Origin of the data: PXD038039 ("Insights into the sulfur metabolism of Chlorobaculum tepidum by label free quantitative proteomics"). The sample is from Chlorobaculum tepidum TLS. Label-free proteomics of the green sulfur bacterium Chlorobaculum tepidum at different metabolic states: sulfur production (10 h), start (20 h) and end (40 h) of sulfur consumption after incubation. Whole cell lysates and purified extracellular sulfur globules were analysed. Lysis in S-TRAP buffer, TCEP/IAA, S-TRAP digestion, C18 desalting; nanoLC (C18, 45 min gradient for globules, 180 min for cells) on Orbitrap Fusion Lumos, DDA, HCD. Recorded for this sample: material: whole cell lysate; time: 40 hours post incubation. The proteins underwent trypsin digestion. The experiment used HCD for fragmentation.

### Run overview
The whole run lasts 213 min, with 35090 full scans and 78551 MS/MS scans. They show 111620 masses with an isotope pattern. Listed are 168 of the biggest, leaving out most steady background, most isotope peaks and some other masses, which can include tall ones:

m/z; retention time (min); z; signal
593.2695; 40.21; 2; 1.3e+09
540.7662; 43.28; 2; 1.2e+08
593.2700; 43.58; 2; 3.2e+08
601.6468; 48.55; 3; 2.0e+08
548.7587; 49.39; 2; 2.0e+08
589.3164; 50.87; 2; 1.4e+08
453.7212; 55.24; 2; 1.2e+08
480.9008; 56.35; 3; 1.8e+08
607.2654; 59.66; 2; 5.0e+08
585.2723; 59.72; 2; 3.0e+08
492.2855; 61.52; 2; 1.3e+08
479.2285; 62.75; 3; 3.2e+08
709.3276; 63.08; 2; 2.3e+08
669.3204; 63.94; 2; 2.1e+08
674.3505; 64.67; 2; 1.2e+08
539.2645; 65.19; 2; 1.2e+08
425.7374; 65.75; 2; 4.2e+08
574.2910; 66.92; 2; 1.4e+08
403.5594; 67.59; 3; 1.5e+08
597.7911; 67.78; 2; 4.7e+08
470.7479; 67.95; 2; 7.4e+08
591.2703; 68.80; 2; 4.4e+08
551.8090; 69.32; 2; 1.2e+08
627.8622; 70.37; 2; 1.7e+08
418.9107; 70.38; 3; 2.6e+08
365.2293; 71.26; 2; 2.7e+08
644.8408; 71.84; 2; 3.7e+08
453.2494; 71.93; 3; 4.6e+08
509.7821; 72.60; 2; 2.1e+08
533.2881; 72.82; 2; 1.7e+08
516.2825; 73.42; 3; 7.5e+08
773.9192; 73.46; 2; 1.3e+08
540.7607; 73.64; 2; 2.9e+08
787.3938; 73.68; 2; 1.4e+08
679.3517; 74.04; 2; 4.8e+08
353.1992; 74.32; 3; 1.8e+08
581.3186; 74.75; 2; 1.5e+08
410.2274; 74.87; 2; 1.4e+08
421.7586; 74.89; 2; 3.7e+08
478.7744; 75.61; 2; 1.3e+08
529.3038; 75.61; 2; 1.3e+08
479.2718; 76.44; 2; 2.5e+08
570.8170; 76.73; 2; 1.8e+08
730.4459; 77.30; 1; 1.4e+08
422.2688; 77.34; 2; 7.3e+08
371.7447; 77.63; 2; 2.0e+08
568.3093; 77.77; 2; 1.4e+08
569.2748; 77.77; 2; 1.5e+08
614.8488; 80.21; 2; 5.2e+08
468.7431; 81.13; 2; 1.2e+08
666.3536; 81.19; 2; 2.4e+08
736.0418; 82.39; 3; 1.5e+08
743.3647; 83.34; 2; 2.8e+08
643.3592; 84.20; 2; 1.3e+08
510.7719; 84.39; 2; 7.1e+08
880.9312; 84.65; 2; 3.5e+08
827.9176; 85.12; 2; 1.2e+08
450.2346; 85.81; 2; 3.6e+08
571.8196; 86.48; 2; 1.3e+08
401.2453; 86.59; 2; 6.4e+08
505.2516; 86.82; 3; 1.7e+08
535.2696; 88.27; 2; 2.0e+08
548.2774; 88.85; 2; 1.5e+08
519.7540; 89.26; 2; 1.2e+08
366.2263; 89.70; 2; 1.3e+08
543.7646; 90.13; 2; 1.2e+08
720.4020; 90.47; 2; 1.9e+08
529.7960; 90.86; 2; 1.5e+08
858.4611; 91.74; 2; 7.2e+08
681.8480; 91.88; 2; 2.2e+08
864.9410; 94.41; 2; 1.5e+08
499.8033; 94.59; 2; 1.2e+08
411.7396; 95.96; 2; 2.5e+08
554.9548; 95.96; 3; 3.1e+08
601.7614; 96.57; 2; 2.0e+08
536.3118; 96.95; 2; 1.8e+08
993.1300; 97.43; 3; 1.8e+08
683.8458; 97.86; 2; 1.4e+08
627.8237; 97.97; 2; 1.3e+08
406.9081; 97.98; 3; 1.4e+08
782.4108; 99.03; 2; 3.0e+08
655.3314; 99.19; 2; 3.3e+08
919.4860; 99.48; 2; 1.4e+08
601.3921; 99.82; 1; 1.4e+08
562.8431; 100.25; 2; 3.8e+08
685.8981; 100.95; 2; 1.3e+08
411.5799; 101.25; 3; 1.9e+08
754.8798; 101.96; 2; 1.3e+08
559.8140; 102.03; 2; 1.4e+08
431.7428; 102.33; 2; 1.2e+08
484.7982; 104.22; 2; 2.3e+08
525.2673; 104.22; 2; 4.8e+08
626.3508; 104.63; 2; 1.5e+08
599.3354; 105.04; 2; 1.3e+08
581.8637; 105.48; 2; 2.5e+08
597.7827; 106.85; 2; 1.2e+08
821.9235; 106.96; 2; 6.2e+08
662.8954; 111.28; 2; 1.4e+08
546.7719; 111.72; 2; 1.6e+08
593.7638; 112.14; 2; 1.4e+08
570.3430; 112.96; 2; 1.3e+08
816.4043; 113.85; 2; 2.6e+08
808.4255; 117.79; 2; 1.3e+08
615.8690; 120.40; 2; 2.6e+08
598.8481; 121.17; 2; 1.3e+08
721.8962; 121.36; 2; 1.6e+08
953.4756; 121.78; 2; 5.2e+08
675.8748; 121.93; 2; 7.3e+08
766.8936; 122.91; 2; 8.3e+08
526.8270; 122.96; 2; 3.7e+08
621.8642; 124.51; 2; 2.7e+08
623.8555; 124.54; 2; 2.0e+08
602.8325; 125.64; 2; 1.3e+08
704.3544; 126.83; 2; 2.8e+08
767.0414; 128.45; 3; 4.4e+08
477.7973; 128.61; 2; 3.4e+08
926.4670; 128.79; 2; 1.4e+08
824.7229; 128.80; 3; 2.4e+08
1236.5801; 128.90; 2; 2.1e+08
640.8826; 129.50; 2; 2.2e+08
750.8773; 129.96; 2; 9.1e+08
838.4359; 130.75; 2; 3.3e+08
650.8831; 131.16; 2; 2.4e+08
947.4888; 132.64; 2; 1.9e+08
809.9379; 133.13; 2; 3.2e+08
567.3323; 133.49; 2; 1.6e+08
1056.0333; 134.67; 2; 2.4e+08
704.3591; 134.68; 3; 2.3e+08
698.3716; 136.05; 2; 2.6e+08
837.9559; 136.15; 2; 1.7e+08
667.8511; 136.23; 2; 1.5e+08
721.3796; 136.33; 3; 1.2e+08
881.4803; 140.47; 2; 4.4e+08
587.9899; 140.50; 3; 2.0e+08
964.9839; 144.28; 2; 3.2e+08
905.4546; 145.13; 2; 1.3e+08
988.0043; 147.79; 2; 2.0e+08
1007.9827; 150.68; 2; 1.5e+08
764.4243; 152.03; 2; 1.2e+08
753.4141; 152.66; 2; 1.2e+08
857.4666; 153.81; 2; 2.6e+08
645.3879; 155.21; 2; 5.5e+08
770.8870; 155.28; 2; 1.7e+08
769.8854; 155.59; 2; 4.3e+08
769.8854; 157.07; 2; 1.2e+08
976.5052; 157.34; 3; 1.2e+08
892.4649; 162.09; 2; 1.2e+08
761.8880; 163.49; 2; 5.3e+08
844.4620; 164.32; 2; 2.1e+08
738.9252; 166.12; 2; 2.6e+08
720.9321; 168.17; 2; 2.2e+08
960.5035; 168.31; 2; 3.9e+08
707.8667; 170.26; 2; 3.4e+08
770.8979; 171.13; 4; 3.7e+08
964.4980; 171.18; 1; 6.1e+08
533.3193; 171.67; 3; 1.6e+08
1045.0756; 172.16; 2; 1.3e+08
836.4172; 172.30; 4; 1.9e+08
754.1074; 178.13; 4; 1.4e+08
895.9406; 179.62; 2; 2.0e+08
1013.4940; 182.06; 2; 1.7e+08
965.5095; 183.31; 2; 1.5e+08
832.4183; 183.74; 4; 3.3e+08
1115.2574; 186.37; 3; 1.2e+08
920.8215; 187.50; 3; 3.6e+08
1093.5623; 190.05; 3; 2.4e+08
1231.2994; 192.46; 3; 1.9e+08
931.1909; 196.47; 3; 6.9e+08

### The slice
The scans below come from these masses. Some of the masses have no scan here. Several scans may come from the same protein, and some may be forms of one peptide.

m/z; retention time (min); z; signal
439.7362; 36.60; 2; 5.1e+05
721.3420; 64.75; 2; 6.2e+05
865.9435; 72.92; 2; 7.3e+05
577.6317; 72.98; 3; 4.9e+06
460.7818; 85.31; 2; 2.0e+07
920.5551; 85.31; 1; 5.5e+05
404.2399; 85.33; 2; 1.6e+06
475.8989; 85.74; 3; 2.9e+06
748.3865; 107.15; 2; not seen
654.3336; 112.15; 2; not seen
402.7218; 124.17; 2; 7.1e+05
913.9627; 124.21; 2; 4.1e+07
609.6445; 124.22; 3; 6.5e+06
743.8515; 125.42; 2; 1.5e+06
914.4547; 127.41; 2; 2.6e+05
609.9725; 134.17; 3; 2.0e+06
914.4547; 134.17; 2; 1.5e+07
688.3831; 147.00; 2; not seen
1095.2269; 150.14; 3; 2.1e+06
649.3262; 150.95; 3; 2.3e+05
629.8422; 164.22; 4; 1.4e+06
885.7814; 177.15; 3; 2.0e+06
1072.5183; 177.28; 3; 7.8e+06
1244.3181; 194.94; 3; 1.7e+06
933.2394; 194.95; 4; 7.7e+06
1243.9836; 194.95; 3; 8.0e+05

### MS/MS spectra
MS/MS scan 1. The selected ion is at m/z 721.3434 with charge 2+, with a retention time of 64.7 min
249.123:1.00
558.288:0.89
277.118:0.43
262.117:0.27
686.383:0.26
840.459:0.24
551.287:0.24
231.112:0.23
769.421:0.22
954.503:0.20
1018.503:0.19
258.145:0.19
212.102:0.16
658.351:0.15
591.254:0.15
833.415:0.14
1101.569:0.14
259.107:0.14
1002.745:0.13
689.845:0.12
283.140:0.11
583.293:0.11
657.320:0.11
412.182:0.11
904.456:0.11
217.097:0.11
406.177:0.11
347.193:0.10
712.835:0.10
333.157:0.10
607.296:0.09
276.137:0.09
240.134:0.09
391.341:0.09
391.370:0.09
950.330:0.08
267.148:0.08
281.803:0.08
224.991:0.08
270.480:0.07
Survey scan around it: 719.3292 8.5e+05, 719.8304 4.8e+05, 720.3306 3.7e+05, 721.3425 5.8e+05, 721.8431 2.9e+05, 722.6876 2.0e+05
Putative peptide: EFFNAM[+15.9949]KPNAEK
Est. probability: 99%
Annotation: 212.10 internal PN; 249.12 a2; 258.15 y2-H2O; 259.11 b2-H2O; 262.12 internal FN; 276.14 internal M[+15.9949]K; 277.12 b2; 283.14 internal PNA; 333.16 internal FNA; 347.19 y3; 406.18 b3-H2O; 412.18 internal PNAE; 551.29 y10-CH4SO(2+); 558.29 y5; 583.29 y10(2+); 591.25 b5-H2O; 686.38 y6; 712.84 p-NH3(2+); 769.42 y7-CH4SO; 833.42 y7; 840.46 y8-CH4SO; 904.46 y8; 954.50 y9-CH4SO; 1018.50 y9; 1101.57 y10-CH4SO

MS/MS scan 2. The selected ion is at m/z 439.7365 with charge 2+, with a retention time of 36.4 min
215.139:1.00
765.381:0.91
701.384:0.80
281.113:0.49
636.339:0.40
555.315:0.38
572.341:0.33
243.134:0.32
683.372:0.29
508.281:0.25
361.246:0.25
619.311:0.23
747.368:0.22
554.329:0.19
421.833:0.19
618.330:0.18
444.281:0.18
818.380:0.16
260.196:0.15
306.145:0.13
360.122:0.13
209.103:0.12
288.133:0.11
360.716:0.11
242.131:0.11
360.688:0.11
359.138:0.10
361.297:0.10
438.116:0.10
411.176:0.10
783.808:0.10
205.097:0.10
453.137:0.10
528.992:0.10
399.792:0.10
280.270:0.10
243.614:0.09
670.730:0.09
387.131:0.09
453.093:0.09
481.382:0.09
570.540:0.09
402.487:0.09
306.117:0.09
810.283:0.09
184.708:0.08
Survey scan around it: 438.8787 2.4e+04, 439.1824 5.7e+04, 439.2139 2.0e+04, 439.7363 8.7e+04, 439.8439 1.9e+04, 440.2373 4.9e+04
Putative peptide: IEQM[+15.9949]TLK
Est. probability: 99%
Annotation: 215.14 a2; 243.13 b2; 260.20 y2; 361.25 y3; 444.28 y4-CH4SO; 508.28 y4; 572.34 y5-CH4SO; 618.33 y5-H2O; 619.31 y5-NH3; 636.34 y5; 701.38 y6-CH4SO; 747.37 y6-H2O; 765.38 y6

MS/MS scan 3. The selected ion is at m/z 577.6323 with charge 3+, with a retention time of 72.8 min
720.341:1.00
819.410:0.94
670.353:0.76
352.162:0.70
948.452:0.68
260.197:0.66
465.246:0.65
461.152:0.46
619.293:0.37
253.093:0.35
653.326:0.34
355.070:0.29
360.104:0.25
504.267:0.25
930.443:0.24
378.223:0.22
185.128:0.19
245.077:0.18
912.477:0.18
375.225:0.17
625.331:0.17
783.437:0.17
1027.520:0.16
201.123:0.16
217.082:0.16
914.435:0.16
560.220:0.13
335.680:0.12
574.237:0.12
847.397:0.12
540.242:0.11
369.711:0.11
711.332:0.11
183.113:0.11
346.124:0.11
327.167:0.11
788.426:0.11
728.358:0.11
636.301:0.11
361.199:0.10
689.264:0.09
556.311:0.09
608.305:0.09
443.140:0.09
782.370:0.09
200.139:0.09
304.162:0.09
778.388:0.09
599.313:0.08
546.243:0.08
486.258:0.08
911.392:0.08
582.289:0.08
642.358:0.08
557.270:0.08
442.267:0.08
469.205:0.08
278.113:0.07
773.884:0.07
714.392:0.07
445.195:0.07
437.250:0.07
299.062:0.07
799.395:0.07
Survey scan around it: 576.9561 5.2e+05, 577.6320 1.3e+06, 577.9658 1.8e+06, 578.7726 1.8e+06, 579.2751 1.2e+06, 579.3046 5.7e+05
Putative peptide: IAKENNLEVTDEDIK
Est. probability: 99%
Annotation: 183.11 internal VT-H2O; 185.13 b2; 200.14 internal AK; 201.12 internal VT; 217.08 internal TD; 245.08 internal DE; 260.20 y2; 327.17 b6-NH3(2+); 335.68 b6(2+); 346.12 internal TDE; 352.16 y6-NH3(2+); 360.10 internal DED; 375.23 y3; 442.27 b4; 445.20 internal EVTD; 461.15 internal TDED; 486.26 y4-H2O; 504.27 y4; 556.31 b5; 619.29 y5; 642.36 a6; 653.33 b6-NH3; 670.35 b6; 720.34 y6; 773.88 y13(2+); 783.44 b7; 819.41 y7; 912.48 b8; 930.44 y8-H2O; 948.45 y8

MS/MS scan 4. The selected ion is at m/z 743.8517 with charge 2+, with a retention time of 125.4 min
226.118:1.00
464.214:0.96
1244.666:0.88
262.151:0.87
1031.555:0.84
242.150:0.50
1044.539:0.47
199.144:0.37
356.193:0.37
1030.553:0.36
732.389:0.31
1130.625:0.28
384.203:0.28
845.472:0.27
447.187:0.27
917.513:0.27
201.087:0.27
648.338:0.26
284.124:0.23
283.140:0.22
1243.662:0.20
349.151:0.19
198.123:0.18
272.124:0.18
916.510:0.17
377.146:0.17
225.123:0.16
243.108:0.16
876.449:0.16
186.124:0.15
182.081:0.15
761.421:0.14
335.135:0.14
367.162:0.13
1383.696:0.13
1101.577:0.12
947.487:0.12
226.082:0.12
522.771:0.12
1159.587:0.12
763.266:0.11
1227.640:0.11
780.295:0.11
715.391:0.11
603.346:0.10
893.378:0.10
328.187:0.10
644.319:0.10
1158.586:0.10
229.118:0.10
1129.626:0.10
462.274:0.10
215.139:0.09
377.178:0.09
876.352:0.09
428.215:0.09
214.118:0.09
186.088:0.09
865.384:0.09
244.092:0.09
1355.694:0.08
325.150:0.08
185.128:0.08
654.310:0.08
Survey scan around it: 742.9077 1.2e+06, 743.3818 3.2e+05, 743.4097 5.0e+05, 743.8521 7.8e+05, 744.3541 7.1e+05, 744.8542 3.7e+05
Putative peptide: NGYANNYLIPQGY
Est. probability: 80%
Annotation: 182.08 y1; 335.14 b3; 349.15 y3-H2O; 367.16 y3; 447.19 y4-NH3; 464.21 y4; 780.30 b7-NH3; 893.38 b8-NH3

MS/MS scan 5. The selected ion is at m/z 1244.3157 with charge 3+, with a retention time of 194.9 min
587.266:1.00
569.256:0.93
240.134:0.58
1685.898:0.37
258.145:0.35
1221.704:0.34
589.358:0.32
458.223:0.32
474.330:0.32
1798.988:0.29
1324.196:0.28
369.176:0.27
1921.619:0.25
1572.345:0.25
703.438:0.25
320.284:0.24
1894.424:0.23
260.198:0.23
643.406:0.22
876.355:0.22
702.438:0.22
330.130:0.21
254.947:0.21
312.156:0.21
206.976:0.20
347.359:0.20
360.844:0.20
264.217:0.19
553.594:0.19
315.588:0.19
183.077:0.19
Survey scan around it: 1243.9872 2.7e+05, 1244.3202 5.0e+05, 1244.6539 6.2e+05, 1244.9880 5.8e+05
Putative peptide: EAEKEPSLTVDQLLNTYLSTEFKDYIIDTILK via the M+1 peak
Est. probability: 85%
Annotation: 183.08 b2-H2O; 240.13 internal EK-H2O; 258.15 internal EK; 260.20 y2; 330.13 b3; 458.22 b4; 474.33 y4; 569.26 b5-H2O; 587.27 b5; 589.36 y5; 702.44 y6; 703.44 y6 13C; 1221.70 y10; 1572.35 y27(2+); 1685.90 y14; 1798.99 y15

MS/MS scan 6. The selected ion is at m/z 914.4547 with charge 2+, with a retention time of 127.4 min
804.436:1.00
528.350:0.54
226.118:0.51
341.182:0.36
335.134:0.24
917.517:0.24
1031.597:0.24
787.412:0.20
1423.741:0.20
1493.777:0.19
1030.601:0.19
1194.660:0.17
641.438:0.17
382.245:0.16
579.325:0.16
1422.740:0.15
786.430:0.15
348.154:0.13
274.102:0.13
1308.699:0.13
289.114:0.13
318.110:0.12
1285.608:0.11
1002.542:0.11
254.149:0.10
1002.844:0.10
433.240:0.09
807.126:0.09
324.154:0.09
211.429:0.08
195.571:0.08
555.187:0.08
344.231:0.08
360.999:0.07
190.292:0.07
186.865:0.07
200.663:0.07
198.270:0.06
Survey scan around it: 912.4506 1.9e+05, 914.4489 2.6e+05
Putative peptide: NGYANN[+0.9840]YLIPQGYAIR
Est. probability: 50%
Annotation: 318.11 b3-NH3; 335.13 b3; 579.33 y5; 787.41 y7-NH3; 804.44 y7; 917.52 y8; 1030.60 y9; 1031.60 y9 13C; 1308.70 y11; 1422.74 y12; 1423.74 y12 13C; 1493.78 y13

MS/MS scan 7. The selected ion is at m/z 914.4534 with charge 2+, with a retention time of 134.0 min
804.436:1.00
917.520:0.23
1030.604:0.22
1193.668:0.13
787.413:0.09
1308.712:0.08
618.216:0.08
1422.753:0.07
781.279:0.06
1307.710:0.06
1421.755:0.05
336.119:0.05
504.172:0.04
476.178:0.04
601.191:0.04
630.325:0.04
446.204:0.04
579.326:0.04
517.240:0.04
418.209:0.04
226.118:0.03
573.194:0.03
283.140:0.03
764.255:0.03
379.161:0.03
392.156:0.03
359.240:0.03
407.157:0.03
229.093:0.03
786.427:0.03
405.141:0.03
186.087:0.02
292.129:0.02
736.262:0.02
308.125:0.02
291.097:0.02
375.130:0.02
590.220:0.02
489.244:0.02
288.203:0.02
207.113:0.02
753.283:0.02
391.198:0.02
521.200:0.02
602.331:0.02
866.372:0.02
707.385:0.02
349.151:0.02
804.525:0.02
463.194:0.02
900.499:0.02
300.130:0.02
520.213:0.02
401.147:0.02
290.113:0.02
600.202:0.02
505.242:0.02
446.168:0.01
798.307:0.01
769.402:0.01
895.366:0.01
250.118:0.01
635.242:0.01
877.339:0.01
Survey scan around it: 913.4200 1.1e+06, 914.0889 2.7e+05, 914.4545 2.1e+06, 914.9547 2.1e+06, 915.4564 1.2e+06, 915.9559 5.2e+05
Putative peptide: N[+0.9840]GYANNYLIPQGYAIR
Est. probability: 95%
Annotation: 186.09 internal AN; 226.12 internal PQ; 229.09 internal NN; 283.14 internal PQG; 288.20 y2; 292.13 internal GYA; 300.13 internal ANN; 308.13 a3; 336.12 b3; 349.15 internal YAN; 359.24 y3; 379.16 a4; 391.20 internal NYL; 392.16 internal NNY; 407.16 b4; 446.20 internal PQGY; 463.19 internal YANN; 504.17 b5-NH3; 505.24 internal NNYL; 517.24 internal PQGYA; 521.20 b5; 579.33 y5; 618.22 b6-NH3; 630.33 internal PQGYAI; 635.24 b6; 707.39 y6; 781.28 b7-NH3; 787.41 y7-NH3; 798.31 b7; 804.44 y7; 900.50 y8-NH3; 917.52 y8; 1030.60 y9; 1193.67 y10; 1307.71 y11; 1308.71 y11 13C; 1421.76 y12; 1422.75 y12 13C

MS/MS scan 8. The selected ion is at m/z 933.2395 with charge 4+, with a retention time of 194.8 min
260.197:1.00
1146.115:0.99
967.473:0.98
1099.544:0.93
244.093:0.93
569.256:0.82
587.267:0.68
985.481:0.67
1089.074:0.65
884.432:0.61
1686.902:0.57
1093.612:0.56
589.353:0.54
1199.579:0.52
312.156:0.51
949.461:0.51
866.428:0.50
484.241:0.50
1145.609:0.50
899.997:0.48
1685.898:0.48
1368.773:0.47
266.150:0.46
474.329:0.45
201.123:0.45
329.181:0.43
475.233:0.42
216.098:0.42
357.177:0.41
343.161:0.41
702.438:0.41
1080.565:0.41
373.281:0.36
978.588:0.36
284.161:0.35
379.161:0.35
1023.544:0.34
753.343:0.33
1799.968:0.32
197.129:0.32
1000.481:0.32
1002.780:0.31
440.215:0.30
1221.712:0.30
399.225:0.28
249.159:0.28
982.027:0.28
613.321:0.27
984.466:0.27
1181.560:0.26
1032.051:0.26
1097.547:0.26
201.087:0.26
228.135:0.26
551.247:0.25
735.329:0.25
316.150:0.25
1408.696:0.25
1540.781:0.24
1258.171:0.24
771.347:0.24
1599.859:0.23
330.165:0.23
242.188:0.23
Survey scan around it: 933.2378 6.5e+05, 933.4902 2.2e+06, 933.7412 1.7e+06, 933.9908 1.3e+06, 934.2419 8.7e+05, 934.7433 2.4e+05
Putative peptide: EAEKEPSLTVDQLLNTYLSTEFKDYIIDTILK
Est. probability: 99%
Annotation: 201.09 b2; 201.12 internal SL; 216.10 internal NT; 228.14 internal LN; 242.19 y2-H2O; 244.09 internal DQ; 260.20 y2; 312.16 internal IDT-H2O; 316.15 internal TVD; 329.18 internal AEK; 330.17 internal IDT; 343.16 internal VDQ; 357.18 internal DQL; 373.28 y3; 379.16 internal NTY; 399.23 internal PSLT; 440.22 b4-H2O; 474.33 y4; 484.24 b9-H2O(2+); 569.26 b5-H2O; 587.27 b5; 589.35 y5; 613.32 internal PSLTVD; 702.44 y6; 753.34 b7-H2O; 771.35 b7; 866.43 b8-H2O; 884.43 b8; 900.00 y15(2+); 967.47 b9-H2O; 978.59 y8; 985.48 b9; 1023.54 y17-NH3(2+); 1032.05 y17(2+); 1080.57 y18-NH3(2+); 1089.07 y18(2+); 1093.61 y9; 1145.61 y19(2+); 1146.12 y19(2+) 13C; 1181.56 b11-H2O; 1199.58 b11; 1221.71 y10; 1368.77 y11; 1685.90 y14; 1686.90 y14 13C

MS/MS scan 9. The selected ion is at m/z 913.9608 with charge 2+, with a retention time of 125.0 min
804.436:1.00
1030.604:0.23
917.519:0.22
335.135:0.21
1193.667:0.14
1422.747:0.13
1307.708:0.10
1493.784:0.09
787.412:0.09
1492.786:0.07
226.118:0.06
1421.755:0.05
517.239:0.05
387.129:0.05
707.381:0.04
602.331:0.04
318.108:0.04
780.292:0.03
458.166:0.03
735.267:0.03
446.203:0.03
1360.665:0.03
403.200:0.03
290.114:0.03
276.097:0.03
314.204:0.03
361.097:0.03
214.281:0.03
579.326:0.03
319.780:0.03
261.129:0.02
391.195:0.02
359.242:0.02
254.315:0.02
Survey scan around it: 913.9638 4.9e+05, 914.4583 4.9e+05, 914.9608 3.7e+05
Relative to scan 7, this peptide measures about 0.99 Da lighter. Recurring here: that scan's y5, y6, y7, y8, y9, y10, y11 and y12. Shifted by that mass: that scan's b3 to 335.14.
Putative peptide: NGYANNYLIPQGYAIR
Est. probability: 99%
Annotation: 226.12 internal PQ; 318.11 b3-NH3; 335.14 b3; 359.24 y3; 391.20 internal NYL; 446.20 internal PQGY; 517.24 internal PQGYA; 579.33 y5; 707.38 y6; 780.29 b7-NH3; 787.41 y7-NH3; 804.44 y7; 917.52 y8; 1030.60 y9; 1193.67 y10; 1307.71 y11; 1421.76 y12; 1492.79 y13; 1493.78 y13 13C

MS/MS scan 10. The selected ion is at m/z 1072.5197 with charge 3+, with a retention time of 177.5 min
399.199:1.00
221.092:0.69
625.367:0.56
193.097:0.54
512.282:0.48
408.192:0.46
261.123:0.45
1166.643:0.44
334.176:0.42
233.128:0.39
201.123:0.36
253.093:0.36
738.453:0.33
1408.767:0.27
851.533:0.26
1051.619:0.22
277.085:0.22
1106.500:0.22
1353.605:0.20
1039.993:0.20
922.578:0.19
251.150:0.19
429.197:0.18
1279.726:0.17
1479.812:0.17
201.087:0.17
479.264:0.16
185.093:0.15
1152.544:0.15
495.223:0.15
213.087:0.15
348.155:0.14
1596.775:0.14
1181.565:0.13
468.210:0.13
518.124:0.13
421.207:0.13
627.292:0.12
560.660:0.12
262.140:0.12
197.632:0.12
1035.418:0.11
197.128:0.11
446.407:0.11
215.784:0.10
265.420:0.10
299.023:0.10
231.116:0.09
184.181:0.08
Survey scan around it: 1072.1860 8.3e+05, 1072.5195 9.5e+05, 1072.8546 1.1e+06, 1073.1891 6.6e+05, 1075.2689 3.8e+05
Putative peptide: unknown
A peptide near this m/z would explain some peaks: GYLSPYFVTNSETM[+15.9949]EAELDEALILIHDK, 3+, precursor 1072.19. Ions: 221.09 b2; 262.14 y2; 334.18 b3; 399.20 y3; 421.21 b4; 512.28 y4; 625.37 y5; 738.45 y6; 851.53 y7; 922.58 y8; 1051.62 y9; 1166.64 y10; 1279.73 y11; 1408.77 y12; 1479.81 y13

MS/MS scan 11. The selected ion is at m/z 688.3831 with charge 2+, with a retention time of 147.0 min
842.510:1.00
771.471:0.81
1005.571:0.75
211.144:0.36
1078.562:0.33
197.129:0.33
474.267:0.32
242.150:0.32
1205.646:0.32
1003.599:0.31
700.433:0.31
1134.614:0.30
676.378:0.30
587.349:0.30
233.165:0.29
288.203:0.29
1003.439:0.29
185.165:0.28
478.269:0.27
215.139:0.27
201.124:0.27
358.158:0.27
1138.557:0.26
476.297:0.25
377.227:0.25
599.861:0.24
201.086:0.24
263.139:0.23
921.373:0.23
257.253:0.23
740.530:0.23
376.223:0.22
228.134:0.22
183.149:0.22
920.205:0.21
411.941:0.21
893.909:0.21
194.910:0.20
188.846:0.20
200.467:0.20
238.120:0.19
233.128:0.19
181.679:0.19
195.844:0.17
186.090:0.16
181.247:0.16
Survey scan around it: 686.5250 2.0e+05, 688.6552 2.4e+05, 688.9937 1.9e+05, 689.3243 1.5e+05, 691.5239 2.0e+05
Putative peptide: VAAEYAALLGELR
Est. probability: 99%
Annotation: 242.15 b3; 288.20 y2; 474.27 y4; 587.35 y5; 700.43 y6; 771.47 y7; 842.51 y8; 1005.57 y9; 1134.61 y10; 1205.65 y11

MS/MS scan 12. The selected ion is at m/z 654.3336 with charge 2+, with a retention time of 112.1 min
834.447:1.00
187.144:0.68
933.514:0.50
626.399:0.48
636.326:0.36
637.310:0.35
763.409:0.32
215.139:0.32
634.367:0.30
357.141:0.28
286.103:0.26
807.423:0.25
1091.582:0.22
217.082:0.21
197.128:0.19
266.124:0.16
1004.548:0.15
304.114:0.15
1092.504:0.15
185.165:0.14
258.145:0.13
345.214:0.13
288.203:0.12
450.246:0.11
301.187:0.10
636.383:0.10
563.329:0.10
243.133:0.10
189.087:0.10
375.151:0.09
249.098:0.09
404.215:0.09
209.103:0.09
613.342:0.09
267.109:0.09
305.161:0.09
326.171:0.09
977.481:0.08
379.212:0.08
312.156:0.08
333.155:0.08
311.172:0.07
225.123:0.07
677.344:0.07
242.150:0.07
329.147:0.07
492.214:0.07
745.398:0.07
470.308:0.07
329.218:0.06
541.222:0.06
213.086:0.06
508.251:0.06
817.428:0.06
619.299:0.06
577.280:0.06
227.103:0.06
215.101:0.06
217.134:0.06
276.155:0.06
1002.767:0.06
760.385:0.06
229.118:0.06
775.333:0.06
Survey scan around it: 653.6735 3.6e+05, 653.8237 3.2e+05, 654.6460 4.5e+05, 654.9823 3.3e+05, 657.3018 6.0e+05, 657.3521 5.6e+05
Putative peptide: TDSAVAEALFQR
Est. probability: 99%
Annotation: 189.09 a2; 217.08 b2; 242.15 internal AVA; 258.15 internal SAV; 286.10 b3-H2O; 304.11 b3; 357.14 b4-H2O; 375.15 b4; 450.25 y3; 563.33 y4; 634.37 y5; 745.40 y6-H2O; 763.41 y6; 834.45 y7; 933.51 y8; 1004.55 y9; 1091.58 y10

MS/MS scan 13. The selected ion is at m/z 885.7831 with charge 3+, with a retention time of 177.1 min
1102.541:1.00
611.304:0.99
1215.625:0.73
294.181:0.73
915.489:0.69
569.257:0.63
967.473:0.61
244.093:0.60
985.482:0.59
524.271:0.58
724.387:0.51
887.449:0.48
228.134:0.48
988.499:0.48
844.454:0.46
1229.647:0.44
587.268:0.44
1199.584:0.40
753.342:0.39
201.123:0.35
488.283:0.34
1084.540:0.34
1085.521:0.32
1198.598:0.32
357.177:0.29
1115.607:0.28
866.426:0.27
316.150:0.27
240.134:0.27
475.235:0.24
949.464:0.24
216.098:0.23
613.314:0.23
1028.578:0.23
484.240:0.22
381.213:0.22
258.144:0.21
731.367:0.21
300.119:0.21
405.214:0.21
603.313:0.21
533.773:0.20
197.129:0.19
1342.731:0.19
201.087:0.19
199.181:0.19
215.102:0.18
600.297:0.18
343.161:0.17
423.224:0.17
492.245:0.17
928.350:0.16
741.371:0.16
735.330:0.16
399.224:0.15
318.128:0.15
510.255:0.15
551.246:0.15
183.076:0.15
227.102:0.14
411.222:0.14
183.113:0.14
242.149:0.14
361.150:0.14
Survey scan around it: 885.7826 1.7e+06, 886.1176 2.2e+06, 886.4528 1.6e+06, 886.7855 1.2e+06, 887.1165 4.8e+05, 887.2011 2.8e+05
Relative to scan 8, the neutral mass is about 1074.60 Da lighter. Shared peaks include scan 8's b2, b5, b9 and b11. Moved by the same mass: that scan's y14 to 611.30 (y5 here).
Putative peptide: EAEKEPSLTVDQLLNTYLSTEFK
Est. probability: 99%
Annotation: 183.08 b2-H2O; 183.11 internal SL-H2O; 201.09 b2; 201.12 internal SL; 215.10 internal VD; 216.10 internal NT; 227.10 internal EP; 228.13 internal LN; 240.13 internal EK-H2O; 242.15 internal QL; 244.09 internal DQ; 258.14 internal EK; 294.18 y2; 300.12 internal STE-H2O; 316.15 internal TVD; 318.13 internal STE; 343.16 internal VDQ; 357.18 internal DQL; 399.22 internal PSLT; 405.21 y3-H2O; 423.22 y3; 484.24 b9-H2O(2+); 492.25 internal LNTY; 524.27 y4; 533.77 b10-H2O(2+); 569.26 b5-H2O; 587.27 b5; 600.30 b11(2+); 611.30 y5; 613.31 internal PSLTVD; 724.39 y6; 753.34 b7-H2O; 866.43 b8-H2O; 887.45 y7; 967.47 b9-H2O; 985.48 b9; 988.50 y8; 1085.52 y9-NH3; 1102.54 y9; 1198.60 y10-NH3; 1199.58 b11; 1215.63 y10

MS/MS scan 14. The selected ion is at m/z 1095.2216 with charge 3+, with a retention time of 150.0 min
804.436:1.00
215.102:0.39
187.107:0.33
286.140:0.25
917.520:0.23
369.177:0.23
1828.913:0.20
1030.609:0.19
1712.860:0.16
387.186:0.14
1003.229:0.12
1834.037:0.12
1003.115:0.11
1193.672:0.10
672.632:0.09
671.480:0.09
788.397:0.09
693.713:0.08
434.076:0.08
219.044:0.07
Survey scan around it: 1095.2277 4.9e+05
Putative peptide: DVATLGDAGEVVTVKN[+0.9840]GYANNYLIPQGYAIR via the M+1 peak
Est. probability: 75%
Close rivals: DVATLGDAGEVVTVKNGYAN[+0.9840]NYLIPQGYAIR via the M+1 peak 5%; DVATLGDAGEVVTVKNGYANN[+0.9840]YLIPQGYAIR via the M+1 peak 5%
Annotation (best match): 187.11 a2; 215.10 b2; 286.14 b3; 369.18 b4-H2O; 387.19 b4; 804.44 y7; 917.52 y8; 1030.61 y9; 1193.67 y10; 1712.86 y15

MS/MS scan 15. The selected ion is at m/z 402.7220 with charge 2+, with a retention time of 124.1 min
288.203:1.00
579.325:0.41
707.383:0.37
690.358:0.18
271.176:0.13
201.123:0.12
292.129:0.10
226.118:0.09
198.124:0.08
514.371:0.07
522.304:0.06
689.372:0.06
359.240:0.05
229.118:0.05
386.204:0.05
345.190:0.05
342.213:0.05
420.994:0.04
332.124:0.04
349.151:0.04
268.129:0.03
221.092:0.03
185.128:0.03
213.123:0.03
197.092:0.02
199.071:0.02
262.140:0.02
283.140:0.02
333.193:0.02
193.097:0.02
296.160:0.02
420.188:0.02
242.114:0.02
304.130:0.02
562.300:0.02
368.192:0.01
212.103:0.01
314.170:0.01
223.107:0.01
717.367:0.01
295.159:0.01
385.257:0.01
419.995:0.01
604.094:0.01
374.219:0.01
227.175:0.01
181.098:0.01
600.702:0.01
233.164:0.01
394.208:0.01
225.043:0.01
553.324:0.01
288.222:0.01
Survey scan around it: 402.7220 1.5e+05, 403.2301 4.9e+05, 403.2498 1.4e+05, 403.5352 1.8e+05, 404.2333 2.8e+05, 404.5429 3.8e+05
Relative to scan 9, this peptide measures about 1022.48 Da lighter. The peaks in common include scan 9's y3, y5 and y6.
Putative peptide: PQGYAIR
Est. probability: 99%
Annotation: 185.13 internal AI; 193.10 internal GY-CO; 198.12 a2; 221.09 internal GY; 226.12 b2; 271.18 y2-NH3; 283.14 b3; 288.20 y2; 292.13 internal GYA; 342.21 y3-NH3; 349.15 internal QGY; 359.24 y3; 394.21 p-NH3(2+); 420.19 internal QGYA; 522.30 y4; 562.30 y5-NH3; 579.33 y5; 690.36 y6-NH3; 707.38 y6

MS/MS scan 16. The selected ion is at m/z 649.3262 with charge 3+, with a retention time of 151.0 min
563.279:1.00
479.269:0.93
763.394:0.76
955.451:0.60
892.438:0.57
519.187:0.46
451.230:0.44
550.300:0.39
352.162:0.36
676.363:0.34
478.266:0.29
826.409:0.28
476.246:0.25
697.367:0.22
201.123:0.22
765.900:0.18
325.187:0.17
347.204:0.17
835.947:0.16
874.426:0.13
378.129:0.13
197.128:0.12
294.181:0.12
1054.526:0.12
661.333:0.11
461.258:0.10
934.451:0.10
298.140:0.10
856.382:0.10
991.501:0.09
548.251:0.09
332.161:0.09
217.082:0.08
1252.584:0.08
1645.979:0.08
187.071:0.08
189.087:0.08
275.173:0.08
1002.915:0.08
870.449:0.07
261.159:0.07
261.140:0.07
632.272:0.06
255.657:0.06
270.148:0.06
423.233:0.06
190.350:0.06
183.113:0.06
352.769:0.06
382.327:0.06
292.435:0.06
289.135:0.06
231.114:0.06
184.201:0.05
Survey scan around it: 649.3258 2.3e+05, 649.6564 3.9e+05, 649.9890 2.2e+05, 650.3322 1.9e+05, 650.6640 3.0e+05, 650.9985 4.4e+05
Putative peptide: VDHVVFEEVESLSETAR
Est. probability: 90%
Annotation: 183.11 internal SL-H2O; 189.09 internal ES-CO; 201.12 internal SL; 217.08 internal ES; 347.20 y3; 352.16 b3; 423.23 a4; 451.23 b4; 476.25 y4; 550.30 b5; 563.28 y5; 676.36 y6; 697.37 b6; 763.39 y7; 826.41 b7; 874.43 y8-H2O; 892.44 y8; 955.45 b8; 991.50 y9; 1054.53 b9; 1252.58 b11-H2O

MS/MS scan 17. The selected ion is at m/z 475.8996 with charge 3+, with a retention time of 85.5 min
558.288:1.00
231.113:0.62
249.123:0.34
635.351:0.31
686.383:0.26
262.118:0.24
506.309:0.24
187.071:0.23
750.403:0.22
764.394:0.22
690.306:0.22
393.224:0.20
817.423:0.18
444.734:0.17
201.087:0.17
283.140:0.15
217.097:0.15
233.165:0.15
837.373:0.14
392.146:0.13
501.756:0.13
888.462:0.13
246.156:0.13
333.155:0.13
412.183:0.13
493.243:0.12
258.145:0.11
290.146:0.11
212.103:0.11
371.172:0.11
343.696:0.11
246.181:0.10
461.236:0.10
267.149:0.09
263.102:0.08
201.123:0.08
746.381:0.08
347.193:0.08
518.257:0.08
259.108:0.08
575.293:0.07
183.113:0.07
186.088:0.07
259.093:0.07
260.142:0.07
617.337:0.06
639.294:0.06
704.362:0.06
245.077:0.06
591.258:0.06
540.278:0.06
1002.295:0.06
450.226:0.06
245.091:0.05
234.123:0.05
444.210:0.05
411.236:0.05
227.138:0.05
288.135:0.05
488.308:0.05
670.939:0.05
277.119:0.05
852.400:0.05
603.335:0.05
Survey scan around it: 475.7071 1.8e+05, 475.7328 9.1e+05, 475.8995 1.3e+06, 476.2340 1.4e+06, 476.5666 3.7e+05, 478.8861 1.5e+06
Compared with scan 1, this peptide measures about 16.00 Da lighter. Recurring here: scan 1's b2, y3, y5 and y6. Moved by the same mass, divided by the ion's charge: that scan's y7 to 817.42, y8 to 888.46, y10(2+) to 575.29.
Putative peptide: EFFNAMKPNAEK
Est. probability: 99%
Annotation: 249.12 a2; 258.15 y2-H2O; 259.11 b2-H2O; 277.12 b2; 283.14 internal PNA; 333.16 internal FNA; 343.70 y6(2+); 347.19 y3; 411.24 internal KPNA; 412.18 internal PNAE; 444.21 y4-NH3; 444.73 y8(2+); 461.24 y4; 493.24 y9-NH3(2+); 501.76 y9(2+); 540.28 y5-H2O; 558.29 y5; 575.29 y10(2+); 591.26 b5-H2O; 686.38 y6; 817.42 y7; 888.46 y8
Apparently also in the isolation window: DAEELFAR, 2+, precursor 475.73. Ions: 187.07 b2; 246.16 y2; 393.22 y3; 506.31 y4; 635.35 y5; 764.39 y6

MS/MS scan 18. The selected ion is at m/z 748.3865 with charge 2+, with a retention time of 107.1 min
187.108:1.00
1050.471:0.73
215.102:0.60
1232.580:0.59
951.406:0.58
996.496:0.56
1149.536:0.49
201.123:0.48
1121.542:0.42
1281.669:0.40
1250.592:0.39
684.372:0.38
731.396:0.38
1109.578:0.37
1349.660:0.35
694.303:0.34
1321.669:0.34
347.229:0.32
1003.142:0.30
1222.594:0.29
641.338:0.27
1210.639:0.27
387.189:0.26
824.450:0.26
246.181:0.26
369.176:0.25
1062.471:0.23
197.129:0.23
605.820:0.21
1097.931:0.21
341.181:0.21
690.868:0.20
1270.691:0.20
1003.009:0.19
Putative peptide: DVATLGDAGEVVTVK plus a sodium ion in place of a proton (+21.982 Da), site not determined
Est. probability: 90%
Annotation: 187.11 a2; 201.12 internal VT; 215.10 b2; 246.18 y2; 347.23 y3; 369.18 b4-H2O; 387.19 b4; 605.82 y12(2+); 641.34 y13(2+); 690.87 y14(2+); 694.30 b7; 951.41 b10; 996.50 y10; 1050.47 b11; 1109.58 y11; 1121.54 a12; 1149.54 b12; 1210.64 y12; 1222.59 a13; 1232.58 b13-H2O; 1250.59 b13; 1281.67 y13; 1321.67 a14; 1349.66 b14

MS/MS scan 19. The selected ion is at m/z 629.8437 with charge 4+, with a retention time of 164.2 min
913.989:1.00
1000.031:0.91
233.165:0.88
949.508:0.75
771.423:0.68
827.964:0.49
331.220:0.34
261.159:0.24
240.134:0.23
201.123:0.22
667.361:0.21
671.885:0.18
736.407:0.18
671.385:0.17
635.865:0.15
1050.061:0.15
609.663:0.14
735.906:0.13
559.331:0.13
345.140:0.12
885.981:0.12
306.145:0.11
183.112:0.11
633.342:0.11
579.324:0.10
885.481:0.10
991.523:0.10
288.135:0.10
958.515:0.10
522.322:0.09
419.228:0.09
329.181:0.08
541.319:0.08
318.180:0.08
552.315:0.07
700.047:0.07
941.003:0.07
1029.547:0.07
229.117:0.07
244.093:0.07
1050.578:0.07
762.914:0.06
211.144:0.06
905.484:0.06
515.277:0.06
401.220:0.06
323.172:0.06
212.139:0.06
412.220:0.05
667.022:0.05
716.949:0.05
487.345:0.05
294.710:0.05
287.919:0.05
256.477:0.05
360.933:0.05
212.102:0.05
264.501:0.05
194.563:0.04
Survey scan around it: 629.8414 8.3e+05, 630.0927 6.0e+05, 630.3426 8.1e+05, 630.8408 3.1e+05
Putative peptide: LFGTVTAGDIAEALKAQGVDIDRR
Est. probability: 99%
Annotation: 183.11 internal TV-H2O; 201.12 internal TV; 229.12 internal DI; 233.17 a2; 244.09 internal AGD; 261.16 b2; 288.14 internal FGT-H2O; 306.15 internal FGT; 318.18 b3; 329.18 internal VTAG; 331.22 y2; 345.14 internal TAGD; 401.22 b4-H2O; 419.23 b4; 515.28 y9(2+); 541.32 y4-H2O; 552.32 y15(3+); 559.33 y4; 579.32 y10(2+); 609.66 y17(3+); 633.34 y18(3+); 635.87 y11(2+); 667.02 y19(3+); 671.39 y12(2+); 671.89 y12(2+) 13C; 700.05 y20(3+); 735.91 y13(2+); 736.41 y13(2+) 13C; 762.91 y14-NH3(2+); 771.42 y14(2+); 827.96 y15(2+); 885.48 y16(2+); 885.98 y16(2+) 13C; 905.48 y17-NH3(2+); 913.99 y17(2+); 941.00 y18-NH3(2+); 949.51 y18(2+); 958.52 y8; 991.52 y19-NH3(2+); 1000.03 y19(2+); 1029.55 y9

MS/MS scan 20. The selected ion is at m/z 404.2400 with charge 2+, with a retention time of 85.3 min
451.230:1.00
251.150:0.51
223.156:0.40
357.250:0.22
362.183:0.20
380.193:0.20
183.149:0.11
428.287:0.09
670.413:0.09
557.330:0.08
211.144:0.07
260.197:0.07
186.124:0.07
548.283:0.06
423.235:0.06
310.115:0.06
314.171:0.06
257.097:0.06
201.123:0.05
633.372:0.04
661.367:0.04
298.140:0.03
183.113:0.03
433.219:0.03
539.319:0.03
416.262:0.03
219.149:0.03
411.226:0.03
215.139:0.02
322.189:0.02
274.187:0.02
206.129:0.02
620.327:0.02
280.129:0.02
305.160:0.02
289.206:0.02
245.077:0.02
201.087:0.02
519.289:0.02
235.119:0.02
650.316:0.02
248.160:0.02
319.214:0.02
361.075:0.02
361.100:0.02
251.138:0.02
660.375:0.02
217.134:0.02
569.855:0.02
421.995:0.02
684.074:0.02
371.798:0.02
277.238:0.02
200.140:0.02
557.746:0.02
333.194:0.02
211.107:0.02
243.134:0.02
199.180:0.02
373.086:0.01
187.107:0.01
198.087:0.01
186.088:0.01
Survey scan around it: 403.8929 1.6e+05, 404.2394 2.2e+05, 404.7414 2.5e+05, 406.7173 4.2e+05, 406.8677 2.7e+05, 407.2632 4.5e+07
Putative peptide: HLEAPIK
Est. probability: 99%
Annotation: 183.15 internal PI-CO; 201.09 internal EA; 211.14 internal PI; 215.14 internal LE-CO; 223.16 a2; 243.13 internal LE; 251.15 b2; 260.20 y2; 280.13 internal EAP-H2O; 298.14 internal EAP; 314.17 internal LEA; 357.25 y3; 362.18 b3-H2O; 380.19 b3; 411.23 internal LEAP; 423.24 a4; 428.29 y4; 433.22 b4-H2O; 451.23 b4; 539.32 y5-H2O; 548.28 b5; 557.33 y5; 633.37 a6; 661.37 b6; 670.41 y6

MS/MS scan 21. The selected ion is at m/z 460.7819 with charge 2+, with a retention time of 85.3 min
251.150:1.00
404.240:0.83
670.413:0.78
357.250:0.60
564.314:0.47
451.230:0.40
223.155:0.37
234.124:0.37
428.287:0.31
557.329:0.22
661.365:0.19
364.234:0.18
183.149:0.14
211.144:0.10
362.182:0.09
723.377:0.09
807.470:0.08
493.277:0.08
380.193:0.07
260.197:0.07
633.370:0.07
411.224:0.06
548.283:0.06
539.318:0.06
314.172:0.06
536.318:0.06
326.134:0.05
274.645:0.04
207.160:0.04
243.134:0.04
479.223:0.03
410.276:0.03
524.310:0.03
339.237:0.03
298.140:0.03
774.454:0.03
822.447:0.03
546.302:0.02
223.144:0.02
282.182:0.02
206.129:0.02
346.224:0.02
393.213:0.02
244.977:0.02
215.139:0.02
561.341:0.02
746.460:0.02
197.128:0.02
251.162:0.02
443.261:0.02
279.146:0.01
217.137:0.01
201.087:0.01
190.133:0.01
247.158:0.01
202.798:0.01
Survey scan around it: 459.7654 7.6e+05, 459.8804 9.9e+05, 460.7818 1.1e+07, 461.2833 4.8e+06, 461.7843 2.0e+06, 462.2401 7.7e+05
Compared with scan 20, this peptide measures about 113.08 Da heavier. The two peak together, so the shorter may have broken off the longer in the ion source. The peaks in common include that scan's y2, y3, y4, y5 and y6. Shifted by that mass: that scan's b2 to 364.23 (b3 here), b3 to 493.28 (b4 here), b4 to 564.31 (b5 here), b5 to 661.37 (b6 here), b6 to 774.45 (b7 here).
Putative peptide: IHLEAPIK
Est. probability: 99%
Annotation: 183.15 internal PI-CO; 201.09 internal EA; 211.14 internal PI; 215.14 internal LE-CO; 223.16 a2; 243.13 internal LE; 251.15 b2; 260.20 y2; 282.18 internal API; 298.14 internal EAP; 314.17 internal LEA; 339.24 y3-H2O; 346.22 b3-H2O; 357.25 y3; 362.18 internal HLE-H2O; 364.23 b3; 380.19 internal HLE; 404.24 y7(2+); 410.28 y4-H2O; 411.22 internal LEAP; 428.29 y4; 451.23 internal HLEA; 493.28 b4; 536.32 a5; 539.32 y5-H2O; 546.30 b5-H2O; 557.33 y5; 564.31 b5; 633.37 a6; 661.37 b6; 670.41 y6; 746.46 a7; 774.45 b7; 807.47 y7

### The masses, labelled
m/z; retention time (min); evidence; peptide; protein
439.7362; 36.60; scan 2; IEQM[+15.9949]TLK; rplI
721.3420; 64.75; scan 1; EFFNAM[+15.9949]KPNAEK; tig
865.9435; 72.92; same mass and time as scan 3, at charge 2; IAKENNLEVTDEDIK; tig
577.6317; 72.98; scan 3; IAKENNLEVTDEDIK; tig
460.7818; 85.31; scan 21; IHLEAPIK; rplI
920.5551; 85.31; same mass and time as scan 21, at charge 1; IHLEAPIK; rplI
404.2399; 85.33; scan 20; HLEAPIK; rplI
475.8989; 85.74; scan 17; EFFNAMKPNAEK; tig
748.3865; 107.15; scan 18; DVATLGDAGEVVTVK, carrying a sodium ion in place of a proton (+21.982 Da) at an undetermined site; rplI
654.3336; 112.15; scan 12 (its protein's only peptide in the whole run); TDSAVAEALFQR; DUF4130 domain-containing protein (Q8KFY8) (rests on one peptide)
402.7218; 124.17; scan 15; PQGYAIR; rplI
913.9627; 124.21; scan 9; NGYANNYLIPQGYAIR; rplI
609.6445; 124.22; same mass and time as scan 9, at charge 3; NGYANNYLIPQGYAIR; rplI
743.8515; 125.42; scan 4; NGYANNYLIPQGY (uncertain); rplI, if the peptide is right
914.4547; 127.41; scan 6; NGYANN[+0.9840]YLIPQGYAIR (uncertain); rplI, if the peptide is right
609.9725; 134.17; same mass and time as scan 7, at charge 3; N[+0.9840]GYANNYLIPQGYAIR; rplI
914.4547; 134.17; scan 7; N[+0.9840]GYANNYLIPQGYAIR; rplI
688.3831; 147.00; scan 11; VAAEYAALLGELR; DNA helicase, putative (Q8KC08)
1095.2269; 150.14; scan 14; DVATLGDAGEVVTVKN[+0.9840]GYANNYLIPQGYAIR via the M+1 peak (uncertain); rplI
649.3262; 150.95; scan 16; VDHVVFEEVESLSETAR; dut
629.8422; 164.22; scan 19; LFGTVTAGDIAEALKAQGVDIDRR; rplI
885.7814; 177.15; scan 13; EAEKEPSLTVDQLLNTYLSTEFK; tig
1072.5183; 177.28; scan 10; unassigned; -
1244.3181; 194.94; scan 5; EAEKEPSLTVDQLLNTYLSTEFKDYIIDTILK via the M+1 peak; tig
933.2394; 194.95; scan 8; EAEKEPSLTVDQLLNTYLSTEFKDYIIDTILK; tig
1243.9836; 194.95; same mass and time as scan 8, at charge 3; EAEKEPSLTVDQLLNTYLSTEFKDYIIDTILK; tig

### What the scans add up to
- Scans 1, 3, 5, 8, 13 and 17: 4 peptides of Trigger factor (tig, Q8KB57). These scans cover residues 329-340, 351-365 and 371-402 of its 426 residues.
- Scans 2, 7, 9, 14, 15, 18, 19, 20 and 21: 8 peptides of Large ribosomal subunit protein bL9 (rplI, Q8KAM4). These scans cover residues 8-38, 72-78, 89-112 and 114-121 of its 152 residues. Scans 4 and 6 may belong here too.